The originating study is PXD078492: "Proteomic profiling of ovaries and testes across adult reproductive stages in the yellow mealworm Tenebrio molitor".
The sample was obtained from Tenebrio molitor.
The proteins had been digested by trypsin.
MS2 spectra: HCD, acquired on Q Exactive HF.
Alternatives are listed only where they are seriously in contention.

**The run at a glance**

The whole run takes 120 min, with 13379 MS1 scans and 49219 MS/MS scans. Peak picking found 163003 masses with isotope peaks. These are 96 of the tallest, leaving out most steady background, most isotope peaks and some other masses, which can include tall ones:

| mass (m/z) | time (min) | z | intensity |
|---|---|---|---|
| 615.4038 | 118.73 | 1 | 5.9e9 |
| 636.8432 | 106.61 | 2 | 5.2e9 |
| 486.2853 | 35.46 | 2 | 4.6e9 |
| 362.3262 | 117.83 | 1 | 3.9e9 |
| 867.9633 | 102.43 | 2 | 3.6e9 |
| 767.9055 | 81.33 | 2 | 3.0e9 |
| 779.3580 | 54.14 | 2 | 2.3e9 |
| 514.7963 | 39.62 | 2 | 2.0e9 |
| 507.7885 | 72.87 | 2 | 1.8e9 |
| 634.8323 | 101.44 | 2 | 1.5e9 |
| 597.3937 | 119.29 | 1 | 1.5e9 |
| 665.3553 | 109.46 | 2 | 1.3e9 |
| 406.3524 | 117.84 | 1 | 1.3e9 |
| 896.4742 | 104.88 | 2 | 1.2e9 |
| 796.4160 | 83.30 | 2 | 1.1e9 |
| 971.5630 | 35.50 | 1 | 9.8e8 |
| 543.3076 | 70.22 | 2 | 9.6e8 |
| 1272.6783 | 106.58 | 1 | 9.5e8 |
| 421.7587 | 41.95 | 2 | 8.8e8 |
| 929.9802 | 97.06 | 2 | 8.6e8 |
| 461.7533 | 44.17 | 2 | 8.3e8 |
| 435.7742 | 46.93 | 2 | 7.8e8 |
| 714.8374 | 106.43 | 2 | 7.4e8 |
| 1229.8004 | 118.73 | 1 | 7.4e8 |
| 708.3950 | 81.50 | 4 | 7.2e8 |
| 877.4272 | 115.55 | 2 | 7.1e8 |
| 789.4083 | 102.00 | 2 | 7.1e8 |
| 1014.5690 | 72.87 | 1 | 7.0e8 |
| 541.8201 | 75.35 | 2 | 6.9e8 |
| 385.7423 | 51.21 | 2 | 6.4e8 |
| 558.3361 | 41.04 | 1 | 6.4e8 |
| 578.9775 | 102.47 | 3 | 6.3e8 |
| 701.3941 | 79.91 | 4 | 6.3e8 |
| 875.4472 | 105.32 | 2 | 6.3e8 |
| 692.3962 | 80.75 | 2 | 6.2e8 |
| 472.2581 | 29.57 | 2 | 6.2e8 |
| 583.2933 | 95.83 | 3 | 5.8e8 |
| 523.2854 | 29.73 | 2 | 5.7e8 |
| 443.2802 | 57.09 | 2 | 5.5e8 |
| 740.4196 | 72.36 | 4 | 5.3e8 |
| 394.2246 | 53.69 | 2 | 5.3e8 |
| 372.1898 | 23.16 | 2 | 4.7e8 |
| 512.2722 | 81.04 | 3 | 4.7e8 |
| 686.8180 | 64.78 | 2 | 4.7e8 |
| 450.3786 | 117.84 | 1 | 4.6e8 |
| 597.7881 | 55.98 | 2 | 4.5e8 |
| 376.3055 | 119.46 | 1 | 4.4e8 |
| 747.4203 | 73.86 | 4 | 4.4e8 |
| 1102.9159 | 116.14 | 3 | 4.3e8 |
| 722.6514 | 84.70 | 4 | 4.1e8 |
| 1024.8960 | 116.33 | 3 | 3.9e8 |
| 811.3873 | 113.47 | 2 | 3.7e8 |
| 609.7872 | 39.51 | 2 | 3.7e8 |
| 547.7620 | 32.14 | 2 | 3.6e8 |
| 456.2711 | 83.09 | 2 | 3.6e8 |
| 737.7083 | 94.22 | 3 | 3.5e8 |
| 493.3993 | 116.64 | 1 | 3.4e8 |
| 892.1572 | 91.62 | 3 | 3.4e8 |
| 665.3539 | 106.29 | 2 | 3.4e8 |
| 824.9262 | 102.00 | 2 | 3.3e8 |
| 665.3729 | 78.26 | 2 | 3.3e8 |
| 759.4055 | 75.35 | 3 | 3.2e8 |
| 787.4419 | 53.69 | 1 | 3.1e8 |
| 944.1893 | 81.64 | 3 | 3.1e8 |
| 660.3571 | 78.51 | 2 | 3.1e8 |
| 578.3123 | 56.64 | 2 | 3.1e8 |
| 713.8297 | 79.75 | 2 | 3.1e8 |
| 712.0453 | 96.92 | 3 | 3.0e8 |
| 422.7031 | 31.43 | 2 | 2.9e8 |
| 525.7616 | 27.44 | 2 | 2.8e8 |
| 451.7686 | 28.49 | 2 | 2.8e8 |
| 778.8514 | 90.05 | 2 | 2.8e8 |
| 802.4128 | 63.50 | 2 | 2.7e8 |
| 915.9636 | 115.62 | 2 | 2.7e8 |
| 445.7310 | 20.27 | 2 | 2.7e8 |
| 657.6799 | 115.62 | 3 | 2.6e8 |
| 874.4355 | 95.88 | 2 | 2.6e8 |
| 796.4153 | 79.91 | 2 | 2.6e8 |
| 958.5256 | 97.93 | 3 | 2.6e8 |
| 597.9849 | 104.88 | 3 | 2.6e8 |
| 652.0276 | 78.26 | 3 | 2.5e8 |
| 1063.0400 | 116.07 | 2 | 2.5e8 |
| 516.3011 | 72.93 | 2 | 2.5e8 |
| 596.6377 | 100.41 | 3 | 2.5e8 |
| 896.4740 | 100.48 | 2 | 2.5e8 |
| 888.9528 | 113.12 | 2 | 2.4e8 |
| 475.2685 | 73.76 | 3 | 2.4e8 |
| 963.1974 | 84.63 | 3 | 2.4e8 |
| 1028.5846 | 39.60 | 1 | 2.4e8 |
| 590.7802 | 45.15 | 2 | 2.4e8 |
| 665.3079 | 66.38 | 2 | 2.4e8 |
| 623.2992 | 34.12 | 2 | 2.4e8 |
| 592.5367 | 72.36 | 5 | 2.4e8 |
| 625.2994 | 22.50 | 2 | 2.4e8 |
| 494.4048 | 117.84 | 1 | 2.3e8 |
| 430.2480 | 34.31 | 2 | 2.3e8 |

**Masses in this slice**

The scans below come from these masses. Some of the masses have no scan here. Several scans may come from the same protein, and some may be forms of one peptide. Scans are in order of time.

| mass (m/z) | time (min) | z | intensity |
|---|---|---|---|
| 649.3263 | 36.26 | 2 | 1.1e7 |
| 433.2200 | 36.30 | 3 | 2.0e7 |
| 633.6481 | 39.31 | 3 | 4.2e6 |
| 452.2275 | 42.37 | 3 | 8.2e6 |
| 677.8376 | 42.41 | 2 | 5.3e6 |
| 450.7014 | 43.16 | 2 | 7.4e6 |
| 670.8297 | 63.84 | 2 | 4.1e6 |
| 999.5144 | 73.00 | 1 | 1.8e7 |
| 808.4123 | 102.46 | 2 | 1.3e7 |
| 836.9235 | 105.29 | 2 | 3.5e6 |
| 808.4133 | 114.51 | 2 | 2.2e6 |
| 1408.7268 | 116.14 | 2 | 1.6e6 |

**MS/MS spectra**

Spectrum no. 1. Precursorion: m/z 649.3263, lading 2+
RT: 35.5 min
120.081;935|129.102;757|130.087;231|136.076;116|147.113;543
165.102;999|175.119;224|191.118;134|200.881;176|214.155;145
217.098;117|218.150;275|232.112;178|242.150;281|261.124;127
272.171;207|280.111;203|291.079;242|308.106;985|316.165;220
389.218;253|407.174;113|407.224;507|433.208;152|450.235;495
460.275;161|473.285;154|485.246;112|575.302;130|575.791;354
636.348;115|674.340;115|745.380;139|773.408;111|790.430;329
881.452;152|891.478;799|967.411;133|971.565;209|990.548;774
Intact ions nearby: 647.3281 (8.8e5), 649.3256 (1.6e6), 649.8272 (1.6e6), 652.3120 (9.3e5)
Explained peaks:
147.113  y1 +K
218.150  y2 +A
460.275  y4 +EL
575.302  y5 +D
790.430  y7 +SK
891.478  y8 +T
990.548  y9 +V
575.791  y10^2 +C[+57.0215]
308.106  b2 +FC[+57.0215]
407.174  b3 +V
967.411  b8
129.102  y1-H2O
130.087  y1-NH3
773.408  y7-NH3
280.111  a2
120.081  imm. F
Suggested sequence: FC[+57.0215]VTSKDELAK, high
Source protein: Transferrin-like domain-containing protein (GEV33_008718, A0A8J6LC27)

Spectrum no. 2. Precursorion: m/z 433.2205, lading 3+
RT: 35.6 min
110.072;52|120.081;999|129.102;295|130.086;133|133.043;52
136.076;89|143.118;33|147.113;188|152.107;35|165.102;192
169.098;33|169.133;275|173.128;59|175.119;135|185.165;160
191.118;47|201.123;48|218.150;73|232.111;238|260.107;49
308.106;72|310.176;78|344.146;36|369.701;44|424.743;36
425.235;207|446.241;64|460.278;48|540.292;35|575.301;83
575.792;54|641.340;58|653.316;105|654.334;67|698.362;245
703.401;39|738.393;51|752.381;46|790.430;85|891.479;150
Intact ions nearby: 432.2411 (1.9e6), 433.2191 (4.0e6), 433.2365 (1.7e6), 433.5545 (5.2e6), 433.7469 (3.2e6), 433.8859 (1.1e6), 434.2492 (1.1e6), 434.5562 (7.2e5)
Same neutral mass as scan 1, at another charge and at about the same time. Recurring here: scan 1's b2, y1, y2, y4, y5, y7, y8 and y10^2.
Explained peaks:
147.113  y1 +K
218.150  y2 +A
460.278  y4 +EL
575.301  y5 +D
703.401  y6 +K
790.430  y7 +S
891.479  y8 +T
446.241  y8^2
575.792  y10^2 +C[+57.0215]V
308.106  b2 +FC[+57.0215]
129.102  y1-H2O
130.086  y1-NH3
201.123  y2-NH3
232.111  internal C[+57.0215]V-CO
260.107  internal C[+57.0215]V
120.081  imm. F
133.043  imm. C(cam)
Suggested sequence: FC[+57.0215]VTSKDELAK, high
Source protein: Transferrin-like domain-containing protein (GEV33_008718, A0A8J6LC27)

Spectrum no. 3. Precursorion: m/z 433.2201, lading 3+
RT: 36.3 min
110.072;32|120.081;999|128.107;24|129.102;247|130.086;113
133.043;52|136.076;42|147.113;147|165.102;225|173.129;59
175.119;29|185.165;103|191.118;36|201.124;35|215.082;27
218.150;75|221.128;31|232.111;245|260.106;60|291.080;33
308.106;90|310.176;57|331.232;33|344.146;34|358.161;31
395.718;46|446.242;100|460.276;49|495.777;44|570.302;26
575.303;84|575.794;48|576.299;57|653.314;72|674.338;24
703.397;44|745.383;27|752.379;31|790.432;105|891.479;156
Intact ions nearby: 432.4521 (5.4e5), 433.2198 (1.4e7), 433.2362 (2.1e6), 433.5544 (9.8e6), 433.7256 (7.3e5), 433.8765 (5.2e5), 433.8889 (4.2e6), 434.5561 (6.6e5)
The same neutral mass as scan 1, in a different charge state. Shared peaks include scan 1's b2, y1, y2, y4, y5, y7, y8 and y10^2.
Explained peaks:
147.113  y1 +K
218.150  y2 +A
331.232  y3 +L
460.276  y4 +E
575.303  y5 +D
703.397  y6 +K
790.432  y7 +S
395.718  y7^2
891.479  y8 +T
446.242  y8^2
495.777  y9^2 +V
575.794  y10^2 +C[+57.0215]
308.106  b2 +FC[+57.0215]
129.102  y1-H2O
130.086  y1-NH3
201.124  y2-NH3
232.111  internal C[+57.0215]V-CO
260.106  internal C[+57.0215]V
358.161  internal DEL
120.081  imm. F
133.043  imm. C(cam)
576.299  y10^2 isotope
Suggested sequence: FC[+57.0215]VTSKDELAK, high
Source protein: Transferrin-like domain-containing protein (GEV33_008718, A0A8J6LC27)

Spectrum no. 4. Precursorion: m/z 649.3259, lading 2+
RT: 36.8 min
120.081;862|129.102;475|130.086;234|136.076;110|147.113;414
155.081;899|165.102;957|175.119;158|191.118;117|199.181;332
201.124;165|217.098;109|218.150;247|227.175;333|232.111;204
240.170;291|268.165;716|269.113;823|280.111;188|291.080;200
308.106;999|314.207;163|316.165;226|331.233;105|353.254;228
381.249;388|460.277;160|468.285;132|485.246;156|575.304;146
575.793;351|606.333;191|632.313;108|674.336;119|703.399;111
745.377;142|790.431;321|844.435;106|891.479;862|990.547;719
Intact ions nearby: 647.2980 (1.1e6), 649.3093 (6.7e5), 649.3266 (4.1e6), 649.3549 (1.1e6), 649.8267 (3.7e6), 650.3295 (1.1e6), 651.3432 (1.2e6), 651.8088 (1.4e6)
The same precursor as scan 1. Recurring here: that scan's y1, y2, y4, y5, y7, y8, y9 and y10^2.
Explained peaks:
147.113  y1 +K
218.150  y2 +A
331.233  y3 +L
460.277  y4 +E
575.304  y5 +D
703.399  y6 +K
790.431  y7 +S
891.479  y8 +T
990.547  y9 +V
575.793  y10^2 +C[+57.0215]
308.106  b2 +FC[+57.0215]
129.102  y1-H2O
130.086  y1-NH3
201.124  y2-NH3
314.207  y3-NH3
280.111  a2
120.081  imm. F
Suggested sequence: FC[+57.0215]VTSKDELAK, high
Source protein: Transferrin-like domain-containing protein (GEV33_008718, A0A8J6LC27)

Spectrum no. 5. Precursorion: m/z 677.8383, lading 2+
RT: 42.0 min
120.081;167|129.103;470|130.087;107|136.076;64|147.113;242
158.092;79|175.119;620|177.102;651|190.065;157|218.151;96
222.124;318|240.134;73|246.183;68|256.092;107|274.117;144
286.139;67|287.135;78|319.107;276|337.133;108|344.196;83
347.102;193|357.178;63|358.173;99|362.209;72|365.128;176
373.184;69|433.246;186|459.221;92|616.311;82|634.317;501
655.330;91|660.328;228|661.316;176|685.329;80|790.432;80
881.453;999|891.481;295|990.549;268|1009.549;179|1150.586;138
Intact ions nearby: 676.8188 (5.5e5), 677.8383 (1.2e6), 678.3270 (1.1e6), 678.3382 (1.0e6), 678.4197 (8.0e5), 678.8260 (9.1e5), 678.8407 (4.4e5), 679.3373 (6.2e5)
Relative to scan 2, the neutral mass is about 57.02 Da heavier. Recurring here: that scan's y1, y2, y7 and y8. Moved by the same mass: that scan's b2 to 365.128.
Explained peaks:
147.113  y1 +K
218.151  y2 +A
790.432  y7
891.481  y8 +T
990.549  y9 +V
1150.586  y10 +C[+57.0215]
365.128  b2 +[+57.0215]-FC[+57.0215]
129.103  y1-H2O
130.087  y1-NH3
177.102  a1
337.133  a2
120.081  imm. F
Suggested sequence: [+57.0215]-FC[+57.0215]VTSKDELAK, fairly high
Source protein: Transferrin-like domain-containing protein (GEV33_008718, A0A8J6LC27)

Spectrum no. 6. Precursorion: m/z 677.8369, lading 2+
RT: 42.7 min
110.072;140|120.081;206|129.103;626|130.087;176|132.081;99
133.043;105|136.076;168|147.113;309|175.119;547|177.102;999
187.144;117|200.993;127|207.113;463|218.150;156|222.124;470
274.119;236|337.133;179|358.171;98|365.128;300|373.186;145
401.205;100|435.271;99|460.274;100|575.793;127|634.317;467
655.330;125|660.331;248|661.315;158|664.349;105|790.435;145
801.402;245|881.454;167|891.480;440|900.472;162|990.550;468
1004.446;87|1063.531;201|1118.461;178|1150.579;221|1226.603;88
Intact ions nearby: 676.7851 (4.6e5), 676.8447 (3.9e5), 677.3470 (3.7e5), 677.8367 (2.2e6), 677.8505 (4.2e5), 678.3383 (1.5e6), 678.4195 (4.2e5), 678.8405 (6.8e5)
Same precursor as scan 5. The peaks in common include that scan's b2, y1, y2, y7, y8, y9 and y10.
Explained peaks:
147.113  y1 +K
218.150  y2 +A
460.274  y4 +EL
790.435  y7 +SKD
891.480  y8 +T
990.550  y9 +V
1150.579  y10 +C[+57.0215]
575.793  y10^2
365.128  b2 +[+57.0215]-FC[+57.0215]
129.103  y1-H2O
130.087  y1-NH3
177.102  a1
337.133  a2
120.081  imm. F
133.043  imm. C(cam)
Suggested sequence: [+57.0215]-FC[+57.0215]VTSKDELAK, fairly high
Source protein: Transferrin-like domain-containing protein (GEV33_008718, A0A8J6LC27)

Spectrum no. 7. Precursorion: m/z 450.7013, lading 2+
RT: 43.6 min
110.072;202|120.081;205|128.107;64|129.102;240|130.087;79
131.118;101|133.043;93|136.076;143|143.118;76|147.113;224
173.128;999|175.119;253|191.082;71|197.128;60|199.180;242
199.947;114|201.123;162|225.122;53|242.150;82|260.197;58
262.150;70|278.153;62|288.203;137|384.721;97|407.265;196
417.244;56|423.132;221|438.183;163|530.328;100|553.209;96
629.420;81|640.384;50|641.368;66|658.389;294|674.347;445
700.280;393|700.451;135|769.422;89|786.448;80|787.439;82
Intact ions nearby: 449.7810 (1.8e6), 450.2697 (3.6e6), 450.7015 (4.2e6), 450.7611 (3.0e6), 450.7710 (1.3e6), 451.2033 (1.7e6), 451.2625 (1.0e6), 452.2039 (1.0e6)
Explained peaks:
147.113  y1 +K
278.153  y2 +M
438.183  y3 +C[+57.0215]
553.209  y4 +D
700.280  y5 +F
201.123  b2 +TV
129.102  y1-H2O
130.087  y1-NH3
173.128  a2
423.132  internal FDC[+57.0215]
120.081  imm. F
133.043  imm. C(cam)
Suggested sequence: TVFDC[+57.0215]MK, high
Source protein: Transferrin-like domain-containing protein (GEV33_008718, A0A8J6LC27)

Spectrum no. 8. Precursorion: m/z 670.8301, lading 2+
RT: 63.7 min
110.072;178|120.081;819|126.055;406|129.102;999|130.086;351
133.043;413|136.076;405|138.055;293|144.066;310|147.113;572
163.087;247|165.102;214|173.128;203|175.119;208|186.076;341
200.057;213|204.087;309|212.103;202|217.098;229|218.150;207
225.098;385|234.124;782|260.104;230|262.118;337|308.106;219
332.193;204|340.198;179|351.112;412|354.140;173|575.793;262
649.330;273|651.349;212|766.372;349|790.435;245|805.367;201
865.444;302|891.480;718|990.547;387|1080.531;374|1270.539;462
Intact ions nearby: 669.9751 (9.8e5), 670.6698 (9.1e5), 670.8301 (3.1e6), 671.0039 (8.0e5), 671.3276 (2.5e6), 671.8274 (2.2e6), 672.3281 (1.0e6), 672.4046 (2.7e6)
Compared with scan 6, this peptide measures about 14.01 Da lighter. Recurring here: scan 6's y1, y2, y7, y8, y9 and y10^2. Moved by the same mass: that scan's b2 to 351.112.
Explained peaks:
147.113  y1 +K
218.150  y2 +A
790.435  y7
891.480  y8 +T
990.547  y9 +V
575.793  y10^2 +C[+57.0215]
351.112  b2 +[+43.0058]-FC[+57.0215]
129.102  y1-H2O
130.086  y1-NH3
163.087  a1
120.081  imm. F
133.043  imm. C(cam)
Suggested sequence: [+43.0058]-FC[+57.0215]VTSKDELAK, fairly high
Source protein: Transferrin-like domain-containing protein (GEV33_008718, A0A8J6LC27)

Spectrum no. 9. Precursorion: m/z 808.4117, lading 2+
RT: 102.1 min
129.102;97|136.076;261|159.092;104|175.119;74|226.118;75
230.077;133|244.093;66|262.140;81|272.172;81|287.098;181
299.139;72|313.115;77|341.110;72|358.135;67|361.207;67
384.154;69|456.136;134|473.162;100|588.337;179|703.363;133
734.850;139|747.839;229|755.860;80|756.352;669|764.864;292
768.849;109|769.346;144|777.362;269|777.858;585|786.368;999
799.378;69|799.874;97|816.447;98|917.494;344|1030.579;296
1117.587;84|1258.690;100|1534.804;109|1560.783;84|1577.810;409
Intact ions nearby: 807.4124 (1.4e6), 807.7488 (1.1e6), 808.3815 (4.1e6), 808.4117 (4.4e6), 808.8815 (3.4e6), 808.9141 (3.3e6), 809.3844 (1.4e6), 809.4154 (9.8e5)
Explained peaks:
262.140  y2 +DK
361.207  y3 +V
588.337  y6 +GGL
703.363  y7 +D
816.447  y8 +L
917.494  y9 +T
1030.579  y10 +I
1258.690  y12 +DI
230.077  b2 +DN
287.098  b3 +G
358.135  b4 +A
473.162  b5 +D
129.102  y1-H2O
341.110  b4-NH3
456.136  b5-NH3
244.093  internal GAD
Suggested sequence: DNGADIITLDGGLVDK, high
Source protein: Transferrin-like domain-containing protein (GEV33_008718, A0A8J6LC27)

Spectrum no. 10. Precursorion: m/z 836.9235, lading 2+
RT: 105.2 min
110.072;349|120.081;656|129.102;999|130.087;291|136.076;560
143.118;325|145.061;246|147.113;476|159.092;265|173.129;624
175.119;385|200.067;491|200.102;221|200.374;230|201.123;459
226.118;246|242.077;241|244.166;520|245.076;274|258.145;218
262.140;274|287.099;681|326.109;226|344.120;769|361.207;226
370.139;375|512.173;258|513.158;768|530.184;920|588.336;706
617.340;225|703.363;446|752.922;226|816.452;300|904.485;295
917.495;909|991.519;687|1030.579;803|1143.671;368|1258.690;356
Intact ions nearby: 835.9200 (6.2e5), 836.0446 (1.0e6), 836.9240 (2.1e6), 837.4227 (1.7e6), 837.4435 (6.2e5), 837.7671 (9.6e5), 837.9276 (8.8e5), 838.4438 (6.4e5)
Explained peaks:
147.113  y1 +K
262.140  y2 +D
361.207  y3 +V
588.336  y6 +GGL
703.363  y7 +D
816.452  y8 +L
917.495  y9 +T
1030.579  y10 +I
1143.671  y11 +I
1258.690  y12 +D
287.099  b2 +D[+57.0215]N
344.120  b3 +G
530.184  b5 +AD
129.102  y1-H2O
130.087  y1-NH3
326.109  b3-H2O
512.173  b5-H2O
513.158  b5-NH3
145.061  a1
Suggested sequence: D[+57.0215]NGADIITLDGGLVDK, low / [+57.0215]-DNGADIITLDGGLVDK, very low
Source protein: Transferrin-like domain-containing protein (GEV33_008718, A0A8J6LC27), if the peptide is right

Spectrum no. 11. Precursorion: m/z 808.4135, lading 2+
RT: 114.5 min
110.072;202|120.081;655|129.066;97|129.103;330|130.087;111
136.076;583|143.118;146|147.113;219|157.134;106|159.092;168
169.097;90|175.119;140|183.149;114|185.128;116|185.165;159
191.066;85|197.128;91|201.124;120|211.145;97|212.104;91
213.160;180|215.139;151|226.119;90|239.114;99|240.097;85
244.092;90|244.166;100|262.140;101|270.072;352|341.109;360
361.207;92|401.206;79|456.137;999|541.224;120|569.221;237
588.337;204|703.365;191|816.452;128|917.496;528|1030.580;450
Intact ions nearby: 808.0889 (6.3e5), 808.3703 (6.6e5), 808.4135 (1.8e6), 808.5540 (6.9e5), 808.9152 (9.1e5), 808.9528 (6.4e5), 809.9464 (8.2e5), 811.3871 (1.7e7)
The same precursor as scan 9, but 12 min later. Shared peaks include scan 9's y2, y3, y6, y7, y8, y9 and y10.
Explained peaks:
147.113  y1 +K
262.140  y2 +D
361.207  y3 +V
588.337  y6 +GGL
703.365  y7 +D
816.452  y8 +L
917.496  y9 +T
1030.580  y10 +I
129.103  y1-H2O
130.087  y1-NH3
270.072  b3-NH3
341.109  b4-NH3
456.137  b5-NH3
569.221  b6-NH3
129.066  internal GA
185.165  internal LV-CO
197.128  internal IT-H2O
213.160  internal LV
215.139  internal IT
244.092  internal GAD
Suggested sequence: DNGADIITLDGGLVDK, high
Source protein: Transferrin-like domain-containing protein (GEV33_008718, A0A8J6LC27)

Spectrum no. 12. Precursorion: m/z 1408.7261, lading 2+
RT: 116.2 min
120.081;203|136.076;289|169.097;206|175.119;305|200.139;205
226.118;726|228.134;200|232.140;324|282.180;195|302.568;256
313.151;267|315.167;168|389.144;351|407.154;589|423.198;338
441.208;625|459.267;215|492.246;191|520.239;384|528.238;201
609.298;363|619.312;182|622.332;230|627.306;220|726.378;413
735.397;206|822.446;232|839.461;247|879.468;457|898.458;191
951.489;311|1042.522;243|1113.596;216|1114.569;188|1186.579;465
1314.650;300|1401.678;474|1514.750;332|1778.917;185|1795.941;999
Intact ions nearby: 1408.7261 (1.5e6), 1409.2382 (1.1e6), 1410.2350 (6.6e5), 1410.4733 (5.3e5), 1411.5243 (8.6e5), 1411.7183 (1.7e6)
Explained peaks:
1113.596  y11
407.154  b3 +EYN
520.239  b4 +L
619.312  b5 +V
1042.522  y20-NH3^2
389.144  b3-H2O
1401.678  b12-H2O
492.246  a4
228.134  internal LGG
315.167  internal LGGS
136.076  imm. Y
Suggested sequence: EYNLVPIVAEQYGNLGGSYYAVAVVK, low
Source protein: Transferrin-like domain-containing protein (GEV33_008718, A0A8J6LC27), if the peptide is right

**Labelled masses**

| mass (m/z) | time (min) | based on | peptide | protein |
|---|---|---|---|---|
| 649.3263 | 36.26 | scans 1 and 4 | FC[+57.0215]VTSKDELAK | Transferrin-like domain-containing protein (A0A8J6LC27) |
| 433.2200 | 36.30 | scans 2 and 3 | FC[+57.0215]VTSKDELAK | Transferrin-like domain-containing protein (A0A8J6LC27) |
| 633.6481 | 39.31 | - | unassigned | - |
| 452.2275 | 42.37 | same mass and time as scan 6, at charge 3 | [+57.0215]-FC[+57.0215]VTSKDELAK | Transferrin-like domain-containing protein (A0A8J6LC27) |
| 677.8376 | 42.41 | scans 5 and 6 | [+57.0215]-FC[+57.0215]VTSKDELAK | Transferrin-like domain-containing protein (A0A8J6LC27) |
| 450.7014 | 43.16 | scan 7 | TVFDC[+57.0215]MK | Transferrin-like domain-containing protein (A0A8J6LC27) |
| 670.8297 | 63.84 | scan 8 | [+43.0058]-FC[+57.0215]VTSKDELAK | Transferrin-like domain-containing protein (A0A8J6LC27) |
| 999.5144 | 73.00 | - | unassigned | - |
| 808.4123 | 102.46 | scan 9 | DNGADIITLDGGLVDK | Transferrin-like domain-containing protein (A0A8J6LC27) |
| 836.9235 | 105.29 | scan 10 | D[+57.0215]NGADIITLDGGLVDK (only a guess) | Transferrin-like domain-containing protein (A0A8J6LC27), if the peptide is right |
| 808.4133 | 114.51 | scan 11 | DNGADIITLDGGLVDK | Transferrin-like domain-containing protein (A0A8J6LC27) |
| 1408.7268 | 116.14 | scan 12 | EYNLVPIVAEQYGNLGGSYYAVAVVK (only a guess) | Transferrin-like domain-containing protein (A0A8J6LC27), if the peptide is right |

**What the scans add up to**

- Scans 1, 2, 3, 4, 5, 6, 7, 8, 9 and 11: 3 peptides of Transferrin-like domain-containing protein (GEV33_008718, A0A8J6LC27). These scans cover residues 670-680, 704-710 and 714-729 of its 1012 residues. Scans 10 and 12 may belong here too.